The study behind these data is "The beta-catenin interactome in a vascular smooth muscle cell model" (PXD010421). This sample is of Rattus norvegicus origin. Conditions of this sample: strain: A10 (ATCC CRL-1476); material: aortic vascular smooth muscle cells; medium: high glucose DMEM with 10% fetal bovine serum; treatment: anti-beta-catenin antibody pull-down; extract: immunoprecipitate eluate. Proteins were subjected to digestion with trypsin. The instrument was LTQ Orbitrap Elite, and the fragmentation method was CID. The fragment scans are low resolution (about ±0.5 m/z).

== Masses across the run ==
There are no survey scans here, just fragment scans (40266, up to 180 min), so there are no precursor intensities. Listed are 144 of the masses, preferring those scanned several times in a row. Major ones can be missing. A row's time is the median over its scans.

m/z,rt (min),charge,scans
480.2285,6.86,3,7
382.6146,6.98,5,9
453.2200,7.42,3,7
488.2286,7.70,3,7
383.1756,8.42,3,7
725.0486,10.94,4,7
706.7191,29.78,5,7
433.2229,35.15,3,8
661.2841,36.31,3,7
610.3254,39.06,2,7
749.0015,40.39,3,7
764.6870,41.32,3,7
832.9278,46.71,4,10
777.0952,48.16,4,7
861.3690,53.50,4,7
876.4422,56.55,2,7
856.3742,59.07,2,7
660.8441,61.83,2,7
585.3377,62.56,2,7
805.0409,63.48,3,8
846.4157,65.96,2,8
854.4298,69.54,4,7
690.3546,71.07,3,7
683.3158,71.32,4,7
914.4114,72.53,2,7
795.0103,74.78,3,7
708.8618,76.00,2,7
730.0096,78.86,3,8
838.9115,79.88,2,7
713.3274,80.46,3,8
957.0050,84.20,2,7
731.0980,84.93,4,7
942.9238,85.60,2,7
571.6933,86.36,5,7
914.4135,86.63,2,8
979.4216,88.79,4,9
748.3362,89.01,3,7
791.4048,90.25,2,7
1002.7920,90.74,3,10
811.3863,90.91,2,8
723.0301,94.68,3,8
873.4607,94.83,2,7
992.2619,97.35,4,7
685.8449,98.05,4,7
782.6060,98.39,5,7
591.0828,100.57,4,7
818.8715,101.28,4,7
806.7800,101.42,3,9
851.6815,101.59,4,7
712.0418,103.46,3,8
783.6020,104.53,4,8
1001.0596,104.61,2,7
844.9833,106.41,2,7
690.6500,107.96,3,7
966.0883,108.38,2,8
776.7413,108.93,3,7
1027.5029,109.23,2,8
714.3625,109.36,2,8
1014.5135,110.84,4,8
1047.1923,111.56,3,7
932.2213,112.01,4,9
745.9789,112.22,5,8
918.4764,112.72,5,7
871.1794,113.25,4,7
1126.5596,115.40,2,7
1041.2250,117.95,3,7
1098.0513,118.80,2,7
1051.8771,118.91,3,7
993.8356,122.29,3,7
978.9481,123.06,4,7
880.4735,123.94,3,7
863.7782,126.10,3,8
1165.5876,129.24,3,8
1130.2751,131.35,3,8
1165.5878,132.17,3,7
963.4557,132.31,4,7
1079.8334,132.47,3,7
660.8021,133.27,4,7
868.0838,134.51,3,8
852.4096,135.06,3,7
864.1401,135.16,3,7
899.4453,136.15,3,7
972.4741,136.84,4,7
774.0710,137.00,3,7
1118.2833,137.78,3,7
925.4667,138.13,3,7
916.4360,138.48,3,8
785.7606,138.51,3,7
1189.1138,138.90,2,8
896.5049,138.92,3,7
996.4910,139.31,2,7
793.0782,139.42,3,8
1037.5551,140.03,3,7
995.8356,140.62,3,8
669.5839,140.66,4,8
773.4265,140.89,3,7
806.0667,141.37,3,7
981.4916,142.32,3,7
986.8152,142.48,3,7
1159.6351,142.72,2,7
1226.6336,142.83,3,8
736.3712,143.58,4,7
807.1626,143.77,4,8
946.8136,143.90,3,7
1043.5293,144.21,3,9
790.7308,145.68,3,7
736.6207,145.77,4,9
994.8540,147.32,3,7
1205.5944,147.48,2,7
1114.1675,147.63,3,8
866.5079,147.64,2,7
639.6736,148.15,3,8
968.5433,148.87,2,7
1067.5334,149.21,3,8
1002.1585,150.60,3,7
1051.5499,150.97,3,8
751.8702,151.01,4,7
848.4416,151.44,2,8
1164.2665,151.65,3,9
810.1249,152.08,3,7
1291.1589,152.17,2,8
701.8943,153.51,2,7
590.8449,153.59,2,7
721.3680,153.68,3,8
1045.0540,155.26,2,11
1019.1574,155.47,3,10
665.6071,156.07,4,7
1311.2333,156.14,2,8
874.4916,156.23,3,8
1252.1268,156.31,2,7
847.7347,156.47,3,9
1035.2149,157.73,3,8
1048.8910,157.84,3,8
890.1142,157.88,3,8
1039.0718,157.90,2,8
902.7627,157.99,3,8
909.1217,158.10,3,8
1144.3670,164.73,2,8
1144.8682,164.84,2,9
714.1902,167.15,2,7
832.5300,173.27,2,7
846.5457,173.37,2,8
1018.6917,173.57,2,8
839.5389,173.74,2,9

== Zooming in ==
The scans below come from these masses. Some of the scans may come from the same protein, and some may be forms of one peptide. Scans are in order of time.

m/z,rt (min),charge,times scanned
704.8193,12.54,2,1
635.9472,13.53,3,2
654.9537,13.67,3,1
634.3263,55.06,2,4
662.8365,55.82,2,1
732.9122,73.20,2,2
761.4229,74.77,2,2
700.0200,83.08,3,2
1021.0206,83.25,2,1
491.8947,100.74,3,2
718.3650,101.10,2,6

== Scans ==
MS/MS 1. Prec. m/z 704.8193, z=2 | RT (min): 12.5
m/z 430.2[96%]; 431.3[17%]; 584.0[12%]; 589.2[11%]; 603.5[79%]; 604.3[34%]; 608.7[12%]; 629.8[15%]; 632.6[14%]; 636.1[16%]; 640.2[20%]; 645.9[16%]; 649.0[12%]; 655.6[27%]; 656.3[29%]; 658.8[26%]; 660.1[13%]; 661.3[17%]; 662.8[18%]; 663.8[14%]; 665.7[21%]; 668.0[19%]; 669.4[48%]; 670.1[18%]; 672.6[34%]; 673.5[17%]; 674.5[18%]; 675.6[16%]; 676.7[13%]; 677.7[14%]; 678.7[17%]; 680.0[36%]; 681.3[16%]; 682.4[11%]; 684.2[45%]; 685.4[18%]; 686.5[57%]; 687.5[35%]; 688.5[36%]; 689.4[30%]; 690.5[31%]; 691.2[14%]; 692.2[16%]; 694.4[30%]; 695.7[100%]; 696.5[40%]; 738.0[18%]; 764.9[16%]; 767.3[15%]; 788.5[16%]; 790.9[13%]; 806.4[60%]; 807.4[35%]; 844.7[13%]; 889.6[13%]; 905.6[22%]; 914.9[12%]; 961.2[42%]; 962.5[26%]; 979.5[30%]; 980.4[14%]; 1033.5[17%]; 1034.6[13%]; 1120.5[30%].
ID: [Carbamidomethyl]-C[Carbamidomethyl]ASQVGM[Oxidation]TAPGTR
Est. probability: 70%
Could also be: another sequence or form (30%)
From: Calponin (Cnn2, A0ABK0L2E4), if the peptide is right
Fragment matches:
m/z 430.2[96%] <y4>; 431.3[17%] <y4 M+1>; 584.0[12%] <unknown>; 589.2[11%] <unknown>; 603.5[79%] <b5>; 604.3[34%] <unknown>; 608.7[12%] <unknown>; 629.8[15%] <unknown>; 632.6[14%] <unknown>; 636.1[16%] <unknown>; 640.2[20%] <unknown>; 645.9[16%] <unknown>; 649.0[12%] <unknown>; 655.6[27%] <unknown>; 656.3[29%] <unknown>; 658.8[26%] <unknown>; 660.1[13%] <b6>; 661.3[17%] <unknown>; 662.8[18%] <unknown>; 663.8[14%] <unknown>; 665.7[21%] <unknown>; 668.0[19%] <unknown>; 669.4[48%] <unknown>; 670.1[18%] <unknown>; 672.6[34%] <unknown>; 673.5[17%] <unknown>; 674.5[18%] <unknown>; 675.6[16%] <unknown>; 676.7[13%] <unknown>; 677.7[14%] <unknown>; 678.7[17%] <unknown>; 680.0[36%] <unknown>; 681.3[16%] <unknown>; 682.4[11%] <unknown>; 684.2[45%] <unknown>; 685.4[18%] <unknown>; 686.5[57%] <unknown>; 687.5[35%] <unknown>; 688.5[36%] <unknown>; 689.4[30%] <unknown>; 690.5[31%] <unknown>; 691.2[14%] <unknown>; 692.2[16%] <unknown>; 694.4[30%] <unknown>; 695.7[100%] <p-H2O^2>; 696.5[40%] <unknown>; 738.0[18%] <unknown>; 764.9[16%] <unknown>; 767.3[15%] <unknown>; 788.5[16%] <unknown>; 790.9[13%] <unknown>; 806.4[60%] <y8>; 807.4[35%] <unknown>; 844.7[13%] <unknown>; 889.6[13%] <unknown>; 905.6[22%] <y9>; 914.9[12%] <unknown>; 961.2[42%] <unknown>; 962.5[26%] <unknown>; 979.5[30%] <b9>; 980.4[14%] <b9 M+1>; 1033.5[17%] <y10>; 1034.6[13%] <y10 M+1>; 1120.5[30%] <y11>.

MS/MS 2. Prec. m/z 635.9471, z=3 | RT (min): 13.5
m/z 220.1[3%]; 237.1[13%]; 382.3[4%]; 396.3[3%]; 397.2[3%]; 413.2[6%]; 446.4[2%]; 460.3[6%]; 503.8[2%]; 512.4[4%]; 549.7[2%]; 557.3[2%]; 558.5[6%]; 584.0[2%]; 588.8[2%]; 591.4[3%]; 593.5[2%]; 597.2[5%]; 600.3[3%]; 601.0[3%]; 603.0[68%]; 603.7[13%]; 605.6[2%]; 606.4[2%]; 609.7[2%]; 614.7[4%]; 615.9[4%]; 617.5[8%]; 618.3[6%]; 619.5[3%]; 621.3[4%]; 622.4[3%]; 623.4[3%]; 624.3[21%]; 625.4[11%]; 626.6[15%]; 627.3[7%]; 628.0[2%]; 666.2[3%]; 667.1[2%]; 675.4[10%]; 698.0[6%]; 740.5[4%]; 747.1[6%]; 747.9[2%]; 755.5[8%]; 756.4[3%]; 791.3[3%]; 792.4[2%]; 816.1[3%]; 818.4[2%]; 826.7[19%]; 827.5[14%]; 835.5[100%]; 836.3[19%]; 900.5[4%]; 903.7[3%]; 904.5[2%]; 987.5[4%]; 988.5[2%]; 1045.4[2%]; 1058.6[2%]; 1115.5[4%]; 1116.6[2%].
ID: VHC[Carbamidomethyl]C[Carbamidomethyl]PHGASC[Carbamidomethyl]DLVHTR
Est. probability: 99%
From: Progranulin (Grn, P23785)
Fragment matches:
m/z 220.1[3%] <unknown>; 237.1[13%] <b2>; 382.3[4%] <unknown>; 396.3[3%] <unknown>; 397.2[3%] <b3>; 413.2[6%] <y3>; 446.4[2%] <unknown>; 460.3[6%] <b8^2>; 503.8[2%] <unknown>; 512.4[4%] <y4>; 549.7[2%] <unknown>; 557.3[2%] <b4>; 558.5[6%] <y10^2>; 584.0[2%] <unknown>; 588.8[2%] <unknown>; 591.4[3%] <unknown>; 593.5[2%] <unknown>; 597.2[5%] <unknown>; 600.3[3%] <unknown>; 601.0[3%] <unknown>; 603.0[68%] <y15^3>; 603.7[13%] <unknown>; 605.6[2%] <unknown>; 606.4[2%] <unknown>; 609.7[2%] <unknown>; 614.7[4%] <unknown>; 615.9[4%] <unknown>; 617.5[8%] <unknown>; 618.3[6%] <unknown>; 619.5[3%] <unknown>; 621.3[4%] <unknown>; 622.4[3%] <unknown>; 623.4[3%] <unknown>; 624.3[21%] <unknown>; 625.4[11%] <y5>; 626.6[15%] <y11^2>; 627.3[7%] <unknown>; 628.0[2%] <unknown>; 666.2[3%] <unknown>; 667.1[2%] <unknown>; 675.4[10%] <y12^2>; 698.0[6%] <b12^2>; 740.5[4%] <y6>; 747.1[6%] <unknown>; 747.9[2%] <unknown>; 755.5[8%] <y13^2>; 756.4[3%] <unknown>; 791.3[3%] <b6>; 792.4[2%] <b6 M+1>; 816.1[3%] <unknown>; 818.4[2%] <unknown>; 826.7[19%] <y14-H2O^2>; 827.5[14%] <unknown>; 835.5[100%] <y14^2>; 836.3[19%] <unknown>; 900.5[4%] <y7>; 903.7[3%] <unknown>; 904.5[2%] <unknown>; 987.5[4%] <y8>; 988.5[2%] <y8 M+1>; 1045.4[2%] <unknown>; 1058.6[2%] <y9>; 1115.5[4%] <y10>; 1116.6[2%] <y10 M+1>.

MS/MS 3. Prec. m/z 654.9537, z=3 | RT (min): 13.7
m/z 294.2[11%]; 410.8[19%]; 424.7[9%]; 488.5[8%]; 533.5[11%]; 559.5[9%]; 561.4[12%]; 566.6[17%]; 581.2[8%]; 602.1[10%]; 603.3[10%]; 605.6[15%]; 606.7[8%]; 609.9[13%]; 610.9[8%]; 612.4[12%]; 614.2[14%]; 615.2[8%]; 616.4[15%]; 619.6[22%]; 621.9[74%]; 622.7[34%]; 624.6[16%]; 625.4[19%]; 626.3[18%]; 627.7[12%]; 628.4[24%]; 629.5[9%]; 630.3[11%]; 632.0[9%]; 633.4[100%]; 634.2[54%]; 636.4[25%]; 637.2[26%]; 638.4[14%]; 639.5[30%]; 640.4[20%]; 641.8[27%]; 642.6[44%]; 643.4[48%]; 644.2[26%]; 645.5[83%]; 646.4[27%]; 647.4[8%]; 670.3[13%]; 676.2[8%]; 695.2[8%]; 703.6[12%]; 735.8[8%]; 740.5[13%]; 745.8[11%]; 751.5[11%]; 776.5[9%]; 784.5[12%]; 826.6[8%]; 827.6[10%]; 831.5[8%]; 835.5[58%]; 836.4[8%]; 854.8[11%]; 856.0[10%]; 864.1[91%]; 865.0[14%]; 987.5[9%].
ID: VH[Carbamidomethyl]C[Carbamidomethyl]C[Carbamidomethyl]PHGASC[Carbamidomethyl]DLVHTR
Est. probability: 20%
Could also be: [Carbamidomethyl]-VHC[Carbamidomethyl]C[Carbamidomethyl]PHGASC[Carbamidomethyl]DLVHTR (15%); another sequence or form (65%)
The site of the modification is ambiguous.
From: Progranulin (Grn, P23785), if the peptide is right
Fragment matches under the best match:
m/z 294.2[11%] <b2>; 410.8[19%] <unknown>; 424.7[9%] <b6^2>; 488.5[8%] <unknown>; 533.5[11%] <unknown>; 559.5[9%] <unknown>; 561.4[12%] <unknown>; 566.6[17%] <unknown>; 581.2[8%] <unknown>; 602.1[10%] <unknown>; 603.3[10%] <unknown>; 605.6[15%] <unknown>; 606.7[8%] <unknown>; 609.9[13%] <unknown>; 610.9[8%] <unknown>; 612.4[12%] <b10^2>; 614.2[14%] <b4>; 615.2[8%] <unknown>; 616.4[15%] <unknown>; 619.6[22%] <unknown>; 621.9[74%] <y15^3>; 622.7[34%] <unknown>; 624.6[16%] <unknown>; 625.4[19%] <y5>; 626.3[18%] <unknown>; 627.7[12%] <unknown>; 628.4[24%] <unknown>; 629.5[9%] <unknown>; 630.3[11%] <unknown>; 632.0[9%] <unknown>; 633.4[100%] <unknown>; 634.2[54%] <unknown>; 636.4[25%] <unknown>; 637.2[26%] <unknown>; 638.4[14%] <unknown>; 639.5[30%] <unknown>; 640.4[20%] <unknown>; 641.8[27%] <unknown>; 642.6[44%] <unknown>; 643.4[48%] <unknown>; 644.2[26%] <unknown>; 645.5[83%] <unknown>; 646.4[27%] <unknown>; 647.4[8%] <unknown>; 670.3[13%] <unknown>; 676.2[8%] <unknown>; 695.2[8%] <unknown>; 703.6[12%] <unknown>; 735.8[8%] <unknown>; 740.5[13%] <y6>; 745.8[11%] <unknown>; 751.5[11%] <unknown>; 776.5[9%] <unknown>; 784.5[12%] <unknown>; 826.6[8%] <unknown>; 827.6[10%] <unknown>; 831.5[8%] <unknown>; 835.5[58%] <y14^2>; 836.4[8%] <unknown>; 854.8[11%] <unknown>; 856.0[10%] <unknown>; 864.1[91%] <unknown>; 865.0[14%] <unknown>; 987.5[9%] <y8>.

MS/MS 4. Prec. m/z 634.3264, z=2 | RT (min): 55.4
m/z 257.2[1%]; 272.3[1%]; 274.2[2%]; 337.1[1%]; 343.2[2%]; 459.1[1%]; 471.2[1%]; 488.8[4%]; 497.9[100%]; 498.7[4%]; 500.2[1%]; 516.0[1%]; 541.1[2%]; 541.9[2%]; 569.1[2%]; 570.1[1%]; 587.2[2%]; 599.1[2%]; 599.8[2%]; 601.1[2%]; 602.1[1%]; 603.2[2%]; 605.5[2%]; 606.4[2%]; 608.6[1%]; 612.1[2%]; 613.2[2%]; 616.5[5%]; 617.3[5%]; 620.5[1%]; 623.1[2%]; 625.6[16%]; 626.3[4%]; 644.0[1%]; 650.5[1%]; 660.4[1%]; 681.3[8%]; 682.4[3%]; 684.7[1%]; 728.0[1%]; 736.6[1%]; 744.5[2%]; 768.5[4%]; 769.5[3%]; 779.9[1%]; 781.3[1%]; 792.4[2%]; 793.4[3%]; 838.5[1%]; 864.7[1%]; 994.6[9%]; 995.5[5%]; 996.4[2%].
ID: WSPESPLQAPR
Est. probability: 99%
From: procollagen galactosyltransferase (Colgalt1, A6K9X0)
Fragment matches:
m/z 257.2[1%] <unknown>; 272.3[1%] <unknown>; 274.2[2%] <unknown>; 337.1[1%] <unknown>; 343.2[2%] <unknown>; 459.1[1%] <unknown>; 471.2[1%] <unknown>; 488.8[4%] <y9-H2O^2>; 497.9[100%] <y9^2>; 498.7[4%] <unknown>; 500.2[1%] <unknown>; 516.0[1%] <unknown>; 541.1[2%] <unknown>; 541.9[2%] <unknown>; 569.1[2%] <unknown>; 570.1[1%] <unknown>; 587.2[2%] <b5>; 599.1[2%] <unknown>; 599.8[2%] <unknown>; 601.1[2%] <unknown>; 602.1[1%] <unknown>; 603.2[2%] <unknown>; 605.5[2%] <unknown>; 606.4[2%] <unknown>; 608.6[1%] <unknown>; 612.1[2%] <unknown>; 613.2[2%] <unknown>; 616.5[5%] <unknown>; 617.3[5%] <unknown>; 620.5[1%] <unknown>; 623.1[2%] <unknown>; 625.6[16%] <p-H2O^2>; 626.3[4%] <unknown>; 644.0[1%] <unknown>; 650.5[1%] <unknown>; 660.4[1%] <unknown>; 681.3[8%] <y6>; 682.4[3%] <y6 M+1>; 684.7[1%] <unknown>; 728.0[1%] <unknown>; 736.6[1%] <unknown>; 744.5[2%] <unknown>; 768.5[4%] <y7>; 769.5[3%] <y7 M+1>; 779.9[1%] <unknown>; 781.3[1%] <unknown>; 792.4[2%] <unknown>; 793.4[3%] <unknown>; 838.5[1%] <unknown>; 864.7[1%] <unknown>; 994.6[9%] <y9>; 995.5[5%] <y9 M+1>; 996.4[2%] <unknown>.

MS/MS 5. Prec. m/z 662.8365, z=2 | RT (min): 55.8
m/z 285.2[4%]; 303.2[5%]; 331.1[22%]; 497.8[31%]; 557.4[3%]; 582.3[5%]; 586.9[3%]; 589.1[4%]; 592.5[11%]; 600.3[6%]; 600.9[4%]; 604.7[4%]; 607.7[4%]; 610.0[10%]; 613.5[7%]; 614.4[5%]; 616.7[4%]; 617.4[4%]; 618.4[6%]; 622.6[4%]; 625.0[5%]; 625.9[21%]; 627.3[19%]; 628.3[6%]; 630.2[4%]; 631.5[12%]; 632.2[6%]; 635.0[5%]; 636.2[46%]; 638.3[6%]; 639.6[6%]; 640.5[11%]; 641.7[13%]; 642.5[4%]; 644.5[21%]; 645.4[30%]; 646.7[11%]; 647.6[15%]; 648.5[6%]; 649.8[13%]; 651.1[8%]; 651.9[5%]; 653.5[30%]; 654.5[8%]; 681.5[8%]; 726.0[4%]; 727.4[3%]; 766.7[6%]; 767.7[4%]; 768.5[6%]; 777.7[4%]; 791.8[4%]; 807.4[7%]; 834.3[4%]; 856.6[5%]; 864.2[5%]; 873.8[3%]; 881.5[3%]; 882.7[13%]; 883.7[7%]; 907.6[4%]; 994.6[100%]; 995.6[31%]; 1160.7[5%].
ID: no peptide assigned

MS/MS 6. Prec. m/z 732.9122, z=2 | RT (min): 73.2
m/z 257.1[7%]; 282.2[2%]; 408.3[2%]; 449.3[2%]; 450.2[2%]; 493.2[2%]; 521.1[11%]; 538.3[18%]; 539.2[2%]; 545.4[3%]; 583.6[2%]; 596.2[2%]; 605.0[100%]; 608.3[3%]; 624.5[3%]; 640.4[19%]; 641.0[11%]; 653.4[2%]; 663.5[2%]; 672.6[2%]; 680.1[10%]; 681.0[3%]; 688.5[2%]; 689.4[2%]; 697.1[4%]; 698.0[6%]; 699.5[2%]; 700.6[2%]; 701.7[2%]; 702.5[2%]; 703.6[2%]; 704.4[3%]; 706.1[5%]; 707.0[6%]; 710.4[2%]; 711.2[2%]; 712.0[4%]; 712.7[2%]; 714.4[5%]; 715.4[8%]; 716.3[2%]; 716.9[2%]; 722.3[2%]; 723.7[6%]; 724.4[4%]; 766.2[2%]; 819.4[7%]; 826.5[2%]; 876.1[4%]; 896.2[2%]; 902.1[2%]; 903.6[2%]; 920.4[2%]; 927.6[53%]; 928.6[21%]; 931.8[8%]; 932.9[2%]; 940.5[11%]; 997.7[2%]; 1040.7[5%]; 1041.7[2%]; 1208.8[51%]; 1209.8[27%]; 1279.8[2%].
ID: NAAPALPATLGALER
Est. probability: 90%
From: procollagen galactosyltransferase (Colgalt1, A6K9X0)
Fragment matches:
m/z 257.1[7%] <b3>; 282.2[2%] <unknown>; 408.3[2%] <b5-NH3>; 449.3[2%] <unknown>; 450.2[2%] <unknown>; 493.2[2%] <unknown>; 521.1[11%] <y10^2>; 538.3[18%] <b6>; 539.2[2%] <b6 M+1>; 545.4[3%] <y5>; 583.6[2%] <unknown>; 596.2[2%] <unknown>; 605.0[100%] <y12^2>; 608.3[3%] <unknown>; 624.5[3%] <unknown>; 640.4[19%] <y6-H2O or y13^2>; 641.0[11%] <unknown>; 653.4[2%] <unknown>; 663.5[2%] <unknown>; 672.6[2%] <unknown>; 680.1[10%] <unknown>; 681.0[3%] <unknown>; 688.5[2%] <unknown>; 689.4[2%] <unknown>; 697.1[4%] <unknown>; 698.0[6%] <unknown>; 699.5[2%] <unknown>; 700.6[2%] <unknown>; 701.7[2%] <unknown>; 702.5[2%] <unknown>; 703.6[2%] <unknown>; 704.4[3%] <unknown>; 706.1[5%] <unknown>; 707.0[6%] <unknown>; 710.4[2%] <unknown>; 711.2[2%] <unknown>; 712.0[4%] <unknown>; 712.7[2%] <unknown>; 714.4[5%] <unknown>; 715.4[8%] <unknown>; 716.3[2%] <unknown>; 716.9[2%] <unknown>; 722.3[2%] <unknown>; 723.7[6%] <unknown>; 724.4[4%] <unknown>; 766.2[2%] <unknown>; 819.4[7%] <unknown>; 826.5[2%] <unknown>; 876.1[4%] <unknown>; 896.2[2%] <unknown>; 902.1[2%] <unknown>; 903.6[2%] <unknown>; 920.4[2%] <unknown>; 927.6[53%] <y9>; 928.6[21%] <y9 M+1>; 931.8[8%] <unknown>; 932.9[2%] <unknown>; 940.5[11%] <unknown>; 997.7[2%] <unknown>; 1040.7[5%] <y10>; 1041.7[2%] <y10 M+1>; 1208.8[51%] <y12>; 1209.8[27%] <y12 M+1>; 1279.8[2%] <unknown>.

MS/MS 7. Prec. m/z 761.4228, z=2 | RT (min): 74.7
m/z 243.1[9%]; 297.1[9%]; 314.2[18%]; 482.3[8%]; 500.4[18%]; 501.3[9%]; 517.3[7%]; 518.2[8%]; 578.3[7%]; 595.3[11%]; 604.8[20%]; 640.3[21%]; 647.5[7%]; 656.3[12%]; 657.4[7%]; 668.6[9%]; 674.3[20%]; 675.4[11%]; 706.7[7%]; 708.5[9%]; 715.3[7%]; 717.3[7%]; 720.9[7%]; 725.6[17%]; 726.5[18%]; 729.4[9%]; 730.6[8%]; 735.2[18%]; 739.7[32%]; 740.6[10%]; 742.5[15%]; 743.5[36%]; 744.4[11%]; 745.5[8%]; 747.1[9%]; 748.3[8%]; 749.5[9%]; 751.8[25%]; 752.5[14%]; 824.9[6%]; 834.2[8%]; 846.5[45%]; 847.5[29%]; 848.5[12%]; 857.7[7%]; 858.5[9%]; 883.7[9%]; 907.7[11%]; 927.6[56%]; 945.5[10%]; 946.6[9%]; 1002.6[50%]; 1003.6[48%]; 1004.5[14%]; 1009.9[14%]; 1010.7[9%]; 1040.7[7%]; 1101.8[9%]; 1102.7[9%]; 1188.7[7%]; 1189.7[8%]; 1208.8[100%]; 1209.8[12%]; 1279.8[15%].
ID: [Carbamidomethyl]-NAAPALPATLGALER
Est. probability: 30%
Could also be: another sequence or form (70%)
From: procollagen galactosyltransferase (Colgalt1, A6K9X0), if the peptide is right
Fragment matches:
m/z 243.1[9%] <b2>; 297.1[9%] <b3-NH3>; 314.2[18%] <b3>; 482.3[8%] <b5>; 500.4[18%] <unknown>; 501.3[9%] <unknown>; 517.3[7%] <unknown>; 518.2[8%] <unknown>; 578.3[7%] <b6-NH3>; 595.3[11%] <b6>; 604.8[20%] <unknown>; 640.3[21%] <y6-H2O or y13^2>; 647.5[7%] <unknown>; 656.3[12%] <unknown>; 657.4[7%] <unknown>; 668.6[9%] <unknown>; 674.3[20%] <b7-H2O>; 675.4[11%] <unknown>; 706.7[7%] <unknown>; 708.5[9%] <unknown>; 715.3[7%] <unknown>; 717.3[7%] <unknown>; 720.9[7%] <unknown>; 725.6[17%] <unknown>; 726.5[18%] <unknown>; 729.4[9%] <unknown>; 730.6[8%] <unknown>; 735.2[18%] <unknown>; 739.7[32%] <unknown>; 740.6[10%] <unknown>; 742.5[15%] <y7-NH3>; 743.5[36%] <unknown>; 744.4[11%] <unknown>; 745.5[8%] <unknown>; 747.1[9%] <unknown>; 748.3[8%] <unknown>; 749.5[9%] <unknown>; 751.8[25%] <unknown>; 752.5[14%] <p-H2O^2>; 824.9[6%] <unknown>; 834.2[8%] <unknown>; 846.5[45%] <b9-H2O>; 847.5[29%] <unknown>; 848.5[12%] <unknown>; 857.7[7%] <unknown>; 858.5[9%] <unknown>; 883.7[9%] <unknown>; 907.7[11%] <unknown>; 927.6[56%] <y9>; 945.5[10%] <unknown>; 946.6[9%] <unknown>; 1002.6[50%] <unknown>; 1003.6[48%] <unknown>; 1004.5[14%] <unknown>; 1009.9[14%] <unknown>; 1010.7[9%] <unknown>; 1040.7[7%] <y10>; 1101.8[9%] <unknown>; 1102.7[9%] <unknown>; 1188.7[7%] <unknown>; 1189.7[8%] <unknown>; 1208.8[100%] <y12>; 1209.8[12%] <y12 M+1>; 1279.8[15%] <y13>.

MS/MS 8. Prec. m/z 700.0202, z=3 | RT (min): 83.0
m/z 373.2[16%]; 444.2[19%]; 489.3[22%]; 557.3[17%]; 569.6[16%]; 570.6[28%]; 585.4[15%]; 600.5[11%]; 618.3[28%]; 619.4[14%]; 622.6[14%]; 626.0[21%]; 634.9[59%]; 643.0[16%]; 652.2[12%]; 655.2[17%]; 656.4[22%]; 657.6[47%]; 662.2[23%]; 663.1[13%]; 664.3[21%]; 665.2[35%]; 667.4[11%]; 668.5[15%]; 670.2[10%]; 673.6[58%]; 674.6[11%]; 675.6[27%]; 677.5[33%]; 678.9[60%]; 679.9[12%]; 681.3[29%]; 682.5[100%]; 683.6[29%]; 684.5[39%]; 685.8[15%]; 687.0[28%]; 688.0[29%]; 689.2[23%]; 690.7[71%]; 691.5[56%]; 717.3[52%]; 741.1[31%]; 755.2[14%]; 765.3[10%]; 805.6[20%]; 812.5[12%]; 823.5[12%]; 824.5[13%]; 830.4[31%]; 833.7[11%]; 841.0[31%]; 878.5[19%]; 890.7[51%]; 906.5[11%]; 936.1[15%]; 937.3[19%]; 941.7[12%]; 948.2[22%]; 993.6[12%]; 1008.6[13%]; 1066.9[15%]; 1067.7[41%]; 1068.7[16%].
ID: [Carbamidomethyl]-ALHEQEIDFQLVEAVDGK
Est. probability: 25%
Could also be: ALH[Carbamidomethyl]EQEIDFQLVEAVDGK (20%); ALHEQE[Carbamidomethyl]IDFQLVEAVDGK (15%); ALHE[Carbamidomethyl]QEIDFQLVEAVDGK (5%); another sequence or form (35%)
The site of the modification is ambiguous.
From: procollagen galactosyltransferase (Colgalt1, A6K9X0), if the peptide is right
Fragment matches under the best match:
m/z 373.2[16%] <unknown>; 444.2[19%] <unknown>; 489.3[22%] <y5>; 557.3[17%] <unknown>; 569.6[16%] <unknown>; 570.6[28%] <unknown>; 585.4[15%] <unknown>; 600.5[11%] <unknown>; 618.3[28%] <y6>; 619.4[14%] <y6 M+1>; 622.6[14%] <unknown>; 626.0[21%] <unknown>; 634.9[59%] <b10^2>; 643.0[16%] <unknown>; 652.2[12%] <unknown>; 655.2[17%] <unknown>; 656.4[22%] <unknown>; 657.6[47%] <y17^3>; 662.2[23%] <unknown>; 663.1[13%] <unknown>; 664.3[21%] <unknown>; 665.2[35%] <unknown>; 667.4[11%] <y12^2>; 668.5[15%] <unknown>; 670.2[10%] <unknown>; 673.6[58%] <unknown>; 674.6[11%] <unknown>; 675.6[27%] <unknown>; 677.5[33%] <unknown>; 678.9[60%] <unknown>; 679.9[12%] <unknown>; 681.3[29%] <unknown>; 682.5[100%] <b11-H2O^2>; 683.6[29%] <unknown>; 684.5[39%] <unknown>; 685.8[15%] <unknown>; 687.0[28%] <unknown>; 688.0[29%] <unknown>; 689.2[23%] <unknown>; 690.7[71%] <unknown>; 691.5[56%] <unknown>; 717.3[52%] <y7>; 741.1[31%] <b12^2>; 755.2[14%] <unknown>; 765.3[10%] <b6>; 805.6[20%] <b13^2>; 812.5[12%] <unknown>; 823.5[12%] <unknown>; 824.5[13%] <unknown>; 830.4[31%] <y8>; 833.7[11%] <unknown>; 841.0[31%] <b14^2>; 878.5[19%] <b7>; 890.7[51%] <b15^2>; 906.5[11%] <unknown>; 936.1[15%] <unknown>; 937.3[19%] <unknown>; 941.7[12%] <unknown>; 948.2[22%] <b16^2>; 993.6[12%] <b8>; 1008.6[13%] <unknown>; 1066.9[15%] <unknown>; 1067.7[41%] <unknown>; 1068.7[16%] <unknown>.

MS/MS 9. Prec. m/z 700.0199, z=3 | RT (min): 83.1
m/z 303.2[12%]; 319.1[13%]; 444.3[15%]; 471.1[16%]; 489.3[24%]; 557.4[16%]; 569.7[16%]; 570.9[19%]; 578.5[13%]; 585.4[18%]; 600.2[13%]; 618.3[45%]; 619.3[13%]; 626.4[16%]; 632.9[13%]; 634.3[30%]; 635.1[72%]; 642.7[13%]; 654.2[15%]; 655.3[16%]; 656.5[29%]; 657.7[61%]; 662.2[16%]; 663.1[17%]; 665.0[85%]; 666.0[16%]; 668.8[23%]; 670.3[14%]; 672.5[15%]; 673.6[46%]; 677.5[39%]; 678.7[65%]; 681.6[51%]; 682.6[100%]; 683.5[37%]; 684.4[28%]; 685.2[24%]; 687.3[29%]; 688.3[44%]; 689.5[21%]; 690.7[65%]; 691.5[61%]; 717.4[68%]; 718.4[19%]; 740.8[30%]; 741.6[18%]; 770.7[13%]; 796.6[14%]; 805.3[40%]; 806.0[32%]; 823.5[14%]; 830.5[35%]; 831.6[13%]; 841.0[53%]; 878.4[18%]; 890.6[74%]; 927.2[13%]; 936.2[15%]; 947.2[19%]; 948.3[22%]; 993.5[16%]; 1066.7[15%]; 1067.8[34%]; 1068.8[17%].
ID: [Carbamidomethyl]-ALHEQEIDFQLVEAVDGK
Est. probability: 30%
Could also be: ALH[Carbamidomethyl]EQEIDFQLVEAVDGK (20%); ALHE[Carbamidomethyl]QEIDFQLVEAVDGK (5%); ALHEQE[Carbamidomethyl]IDFQLVEAVDGK (5%); another sequence or form (40%)
The site of the modification is ambiguous.
From: procollagen galactosyltransferase (Colgalt1, A6K9X0), if the peptide is right
Fragment matches under the best match:
m/z 303.2[12%] <unknown>; 319.1[13%] <y3>; 444.3[15%] <unknown>; 471.1[16%] <unknown>; 489.3[24%] <y5>; 557.4[16%] <unknown>; 569.7[16%] <unknown>; 570.9[19%] <b9^2>; 578.5[13%] <unknown>; 585.4[18%] <unknown>; 600.2[13%] <unknown>; 618.3[45%] <y6>; 619.3[13%] <y6 M+1>; 626.4[16%] <unknown>; 632.9[13%] <unknown>; 634.3[30%] <unknown>; 635.1[72%] <b10^2>; 642.7[13%] <unknown>; 654.2[15%] <unknown>; 655.3[16%] <unknown>; 656.5[29%] <unknown>; 657.7[61%] <y17^3>; 662.2[16%] <unknown>; 663.1[17%] <unknown>; 665.0[85%] <unknown>; 666.0[16%] <unknown>; 668.8[23%] <unknown>; 670.3[14%] <unknown>; 672.5[15%] <unknown>; 673.6[46%] <unknown>; 677.5[39%] <unknown>; 678.7[65%] <unknown>; 681.6[51%] <unknown>; 682.6[100%] <unknown>; 683.5[37%] <unknown>; 684.4[28%] <unknown>; 685.2[24%] <unknown>; 687.3[29%] <unknown>; 688.3[44%] <unknown>; 689.5[21%] <unknown>; 690.7[65%] <unknown>; 691.5[61%] <unknown>; 717.4[68%] <y7>; 718.4[19%] <y7 M+1>; 740.8[30%] <b12^2>; 741.6[18%] <unknown>; 770.7[13%] <unknown>; 796.6[14%] <unknown>; 805.3[40%] <b13^2>; 806.0[32%] <unknown>; 823.5[14%] <unknown>; 830.5[35%] <y8>; 831.6[13%] <y8 M+1>; 841.0[53%] <b14^2>; 878.4[18%] <b7>; 890.6[74%] <b15^2>; 927.2[13%] <unknown>; 936.2[15%] <unknown>; 947.2[19%] <unknown>; 948.3[22%] <b16^2>; 993.5[16%] <b8>; 1066.7[15%] <unknown>; 1067.8[34%] <unknown>; 1068.8[17%] <unknown>.

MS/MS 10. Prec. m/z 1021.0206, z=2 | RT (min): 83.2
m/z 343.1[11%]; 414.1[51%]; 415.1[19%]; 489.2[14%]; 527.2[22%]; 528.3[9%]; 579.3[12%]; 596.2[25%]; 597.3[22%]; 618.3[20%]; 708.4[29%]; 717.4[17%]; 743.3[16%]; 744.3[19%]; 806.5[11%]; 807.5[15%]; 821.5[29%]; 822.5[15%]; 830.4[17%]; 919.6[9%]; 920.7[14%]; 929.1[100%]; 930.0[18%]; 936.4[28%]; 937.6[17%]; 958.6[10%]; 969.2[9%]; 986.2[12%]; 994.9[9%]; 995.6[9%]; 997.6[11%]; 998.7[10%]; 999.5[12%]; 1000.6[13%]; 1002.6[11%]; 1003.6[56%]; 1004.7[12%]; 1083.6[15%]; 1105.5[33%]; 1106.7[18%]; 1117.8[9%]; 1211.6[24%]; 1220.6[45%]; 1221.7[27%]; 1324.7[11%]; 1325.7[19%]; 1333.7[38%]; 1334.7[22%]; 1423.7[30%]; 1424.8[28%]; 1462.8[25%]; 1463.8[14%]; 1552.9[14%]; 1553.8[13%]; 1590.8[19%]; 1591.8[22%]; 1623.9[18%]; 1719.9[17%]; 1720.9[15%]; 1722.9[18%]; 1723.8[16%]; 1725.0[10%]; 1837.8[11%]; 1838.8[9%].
ID: ALHEQEIDFQLVEAVDGK
Est. probability: 99%
From: procollagen galactosyltransferase (Colgalt1, A6K9X0)
Fragment matches:
m/z 343.1[11%] <unknown>; 414.1[51%] <unknown>; 415.1[19%] <unknown>; 489.2[14%] <y5>; 527.2[22%] <unknown>; 528.3[9%] <unknown>; 579.3[12%] <b5>; 596.2[25%] <unknown>; 597.3[22%] <unknown>; 618.3[20%] <y6>; 708.4[29%] <b6>; 717.4[17%] <y7>; 743.3[16%] <unknown>; 744.3[19%] <unknown>; 806.5[11%] <unknown>; 807.5[15%] <unknown>; 821.5[29%] <b7>; 822.5[15%] <b7 M+1>; 830.4[17%] <y8>; 919.6[9%] <unknown>; 920.7[14%] <unknown>; 929.1[100%] <y16^2>; 930.0[18%] <unknown>; 936.4[28%] <b8>; 937.6[17%] <b8 M+1>; 958.6[10%] <y9>; 969.2[9%] <unknown>; 986.2[12%] <unknown>; 994.9[9%] <unknown>; 995.6[9%] <unknown>; 997.6[11%] <unknown>; 998.7[10%] <unknown>; 999.5[12%] <unknown>; 1000.6[13%] <unknown>; 1002.6[11%] <unknown>; 1003.6[56%] <unknown>; 1004.7[12%] <unknown>; 1083.6[15%] <b9>; 1105.5[33%] <y10>; 1106.7[18%] <y10 M+1>; 1117.8[9%] <unknown>; 1211.6[24%] <b10>; 1220.6[45%] <y11>; 1221.7[27%] <y11 M+1>; 1324.7[11%] <b11>; 1325.7[19%] <unknown>; 1333.7[38%] <y12>; 1334.7[22%] <y12 M+1>; 1423.7[30%] <b12>; 1424.8[28%] <b12 M+1>; 1462.8[25%] <y13>; 1463.8[14%] <y13 M+1>; 1552.9[14%] <b13>; 1553.8[13%] <b13 M+1>; 1590.8[19%] <y14>; 1591.8[22%] <y14 M+1>; 1623.9[18%] <b14>; 1719.9[17%] <y15>; 1720.9[15%] <y15 M+1>; 1722.9[18%] <b15>; 1723.8[16%] <b15 M+1>; 1725.0[10%] <unknown>; 1837.8[11%] <b16>; 1838.8[9%] <b16 M+1>.

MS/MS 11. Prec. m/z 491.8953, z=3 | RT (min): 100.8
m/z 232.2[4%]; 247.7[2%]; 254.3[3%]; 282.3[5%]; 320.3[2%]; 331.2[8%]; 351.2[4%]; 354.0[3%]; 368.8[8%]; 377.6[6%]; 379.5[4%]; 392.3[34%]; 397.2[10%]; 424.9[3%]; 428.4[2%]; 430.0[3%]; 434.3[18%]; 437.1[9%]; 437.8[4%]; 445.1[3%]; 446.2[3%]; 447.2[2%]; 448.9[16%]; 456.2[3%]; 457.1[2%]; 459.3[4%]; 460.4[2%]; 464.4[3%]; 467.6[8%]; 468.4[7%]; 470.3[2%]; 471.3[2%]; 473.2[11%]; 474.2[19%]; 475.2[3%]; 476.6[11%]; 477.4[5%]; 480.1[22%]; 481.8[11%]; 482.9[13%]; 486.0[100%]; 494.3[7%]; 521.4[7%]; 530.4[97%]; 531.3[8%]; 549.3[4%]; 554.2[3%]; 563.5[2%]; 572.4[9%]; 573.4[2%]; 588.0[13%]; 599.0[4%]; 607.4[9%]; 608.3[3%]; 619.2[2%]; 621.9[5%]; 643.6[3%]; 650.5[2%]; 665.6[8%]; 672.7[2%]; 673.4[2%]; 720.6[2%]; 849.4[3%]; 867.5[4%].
ID: EGLDWDLIYVGR + a calcium ion in place of two protons (+37.947 Da) (site open)
Est. probability: 90%
From: procollagen galactosyltransferase (Colgalt1, A6K9X0)
Fragment matches:
m/z 232.2[4%] <y2>; 247.7[2%] <unknown>; 254.3[3%] <unknown>; 282.3[5%] <unknown>; 320.3[2%] <unknown>; 331.2[8%] <y3>; 351.2[4%] <unknown>; 354.0[3%] <unknown>; 368.8[8%] <unknown>; 377.6[6%] <unknown>; 379.5[4%] <unknown>; 392.3[34%] <unknown>; 397.2[10%] <b4-H2O>; 424.9[3%] <unknown>; 428.4[2%] <unknown>; 430.0[3%] <unknown>; 434.3[18%] <b7^2>; 437.1[9%] <y7^2>; 437.8[4%] <unknown>; 445.1[3%] <unknown>; 446.2[3%] <unknown>; 447.2[2%] <unknown>; 448.9[16%] <unknown>; 456.2[3%] <unknown>; 457.1[2%] <unknown>; 459.3[4%] <unknown>; 460.4[2%] <unknown>; 464.4[3%] <unknown>; 467.6[8%] <unknown>; 468.4[7%] <unknown>; 470.3[2%] <unknown>; 471.3[2%] <unknown>; 473.2[11%] <unknown>; 474.2[19%] <unknown>; 475.2[3%] <unknown>; 476.6[11%] <unknown>; 477.4[5%] <unknown>; 480.1[22%] <unknown>; 481.8[11%] <b8-H2O^2>; 482.9[13%] <unknown>; 486.0[100%] <p-H2O^3>; 494.3[7%] <y4>; 521.4[7%] <unknown>; 530.4[97%] <y8^2>; 531.3[8%] <unknown>; 549.3[4%] <unknown>; 554.2[3%] <unknown>; 563.5[2%] <unknown>; 572.4[9%] <b9^2>; 573.4[2%] <unknown>; 588.0[13%] <y9^2>; 599.0[4%] <unknown>; 607.4[9%] <y5>; 608.3[3%] <y5 M+1>; 619.2[2%] <unknown>; 621.9[5%] <unknown>; 643.6[3%] <unknown>; 650.5[2%] <unknown>; 665.6[8%] <unknown>; 672.7[2%] <unknown>; 673.4[2%] <unknown>; 720.6[2%] <y6>; 849.4[3%] <unknown>; 867.5[4%] <b7>.

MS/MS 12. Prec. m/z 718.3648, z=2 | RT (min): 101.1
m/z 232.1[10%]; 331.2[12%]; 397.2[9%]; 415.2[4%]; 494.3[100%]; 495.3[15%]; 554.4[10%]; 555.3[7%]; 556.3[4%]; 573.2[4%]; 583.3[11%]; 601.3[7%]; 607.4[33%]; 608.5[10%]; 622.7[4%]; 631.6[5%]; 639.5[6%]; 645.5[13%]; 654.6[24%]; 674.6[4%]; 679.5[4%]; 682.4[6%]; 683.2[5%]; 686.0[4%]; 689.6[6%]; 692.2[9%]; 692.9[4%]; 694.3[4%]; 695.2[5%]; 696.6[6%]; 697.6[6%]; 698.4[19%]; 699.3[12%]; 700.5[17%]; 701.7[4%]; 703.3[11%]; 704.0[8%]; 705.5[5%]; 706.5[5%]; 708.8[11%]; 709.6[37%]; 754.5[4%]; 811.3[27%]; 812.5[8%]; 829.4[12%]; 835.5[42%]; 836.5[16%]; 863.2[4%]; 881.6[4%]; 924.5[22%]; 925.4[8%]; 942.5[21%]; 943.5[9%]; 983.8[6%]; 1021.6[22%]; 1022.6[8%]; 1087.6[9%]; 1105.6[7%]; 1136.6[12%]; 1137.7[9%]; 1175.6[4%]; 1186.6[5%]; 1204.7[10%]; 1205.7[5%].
Against scan 11, this peptide measures about 37.95 Da lighter. Recurring here: that scan's y2, y3, y4 and y5. Moved by the same mass: that scan's b7 to 829.4.
ID: EGLDWDLIYVGR
Est. probability: 99%
From: procollagen galactosyltransferase (Colgalt1, A6K9X0)
Fragment matches:
m/z 232.1[10%] <y2>; 331.2[12%] <y3>; 397.2[9%] <b4-H2O>; 415.2[4%] <b4>; 494.3[100%] <y4>; 495.3[15%] <y4 M+1>; 554.4[10%] <unknown>; 555.3[7%] <unknown>; 556.3[4%] <unknown>; 573.2[4%] <a5>; 583.3[11%] <b5-H2O>; 601.3[7%] <b5>; 607.4[33%] <y5>; 608.5[10%] <y5 M+1>; 622.7[4%] <unknown>; 631.6[5%] <unknown>; 639.5[6%] <unknown>; 645.5[13%] <unknown>; 654.6[24%] <unknown>; 674.6[4%] <unknown>; 679.5[4%] <unknown>; 682.4[6%] <unknown>; 683.2[5%] <unknown>; 686.0[4%] <unknown>; 689.6[6%] <unknown>; 692.2[9%] <unknown>; 692.9[4%] <unknown>; 694.3[4%] <unknown>; 695.2[5%] <unknown>; 696.6[6%] <unknown>; 697.6[6%] <unknown>; 698.4[19%] <b6-H2O>; 699.3[12%] <b6-H2O M+1>; 700.5[17%] <unknown>; 701.7[4%] <unknown>; 703.3[11%] <unknown>; 704.0[8%] <unknown>; 705.5[5%] <unknown>; 706.5[5%] <unknown>; 708.8[11%] <unknown>; 709.6[37%] <p-H2O^2>; 754.5[4%] <unknown>; 811.3[27%] <unknown>; 812.5[8%] <unknown>; 829.4[12%] <b7>; 835.5[42%] <y7>; 836.5[16%] <y7 M+1>; 863.2[4%] <unknown>; 881.6[4%] <unknown>; 924.5[22%] <b8-H2O>; 925.4[8%] <b8-H2O M+1>; 942.5[21%] <b8>; 943.5[9%] <b8 M+1>; 983.8[6%] <unknown>; 1021.6[22%] <y8>; 1022.6[8%] <y8 M+1>; 1087.6[9%] <b9-H2O>; 1105.6[7%] <b9>; 1136.6[12%] <y9>; 1137.7[9%] <y9 M+1>; 1175.6[4%] <unknown>; 1186.6[5%] <b10-H2O>; 1204.7[10%] <b10>; 1205.7[5%] <b10 M+1>.

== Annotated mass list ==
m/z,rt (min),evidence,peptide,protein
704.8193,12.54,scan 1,[Carbamidomethyl]-C[Carbamidomethyl]ASQVGM[Oxidation]TAPGTR (uncertain),"Cnn2, if the peptide is right"
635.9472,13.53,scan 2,VHC[Carbamidomethyl]C[Carbamidomethyl]PHGASC[Carbamidomethyl]DLVHTR,Grn
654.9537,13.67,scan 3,VH[Carbamidomethyl]C[Carbamidomethyl]C[Carbamidomethyl]PHGASC[Carbamidomethyl]DLVHTR (only a guess),"Grn, if the peptide is right"
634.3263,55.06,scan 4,WSPESPLQAPR,Colgalt1
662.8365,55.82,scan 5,unlabelled,-
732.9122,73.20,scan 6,NAAPALPATLGALER,Colgalt1
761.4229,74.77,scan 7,[Carbamidomethyl]-NAAPALPATLGALER (only a guess),"Colgalt1, if the peptide is right"
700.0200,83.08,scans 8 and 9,[Carbamidomethyl]-ALHEQEIDFQLVEAVDGK (only a guess),"Colgalt1, if the peptide is right"
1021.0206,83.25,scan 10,ALHEQEIDFQLVEAVDGK,Colgalt1
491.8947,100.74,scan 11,"EGLDWDLIYVGR, carrying a calcium ion in place of two protons (+37.947 Da) at an undetermined site",Colgalt1
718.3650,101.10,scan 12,EGLDWDLIYVGR,Colgalt1

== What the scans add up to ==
- Scans 4, 6, 10, 11 and 12: 4 peptides of procollagen galactosyltransferase (Colgalt1, A6K9X0). These scans cover residues 38-48, 57-71, 356-373 and 453-464 of its 617 residues. Scans 7, 8 and 9 may belong here too.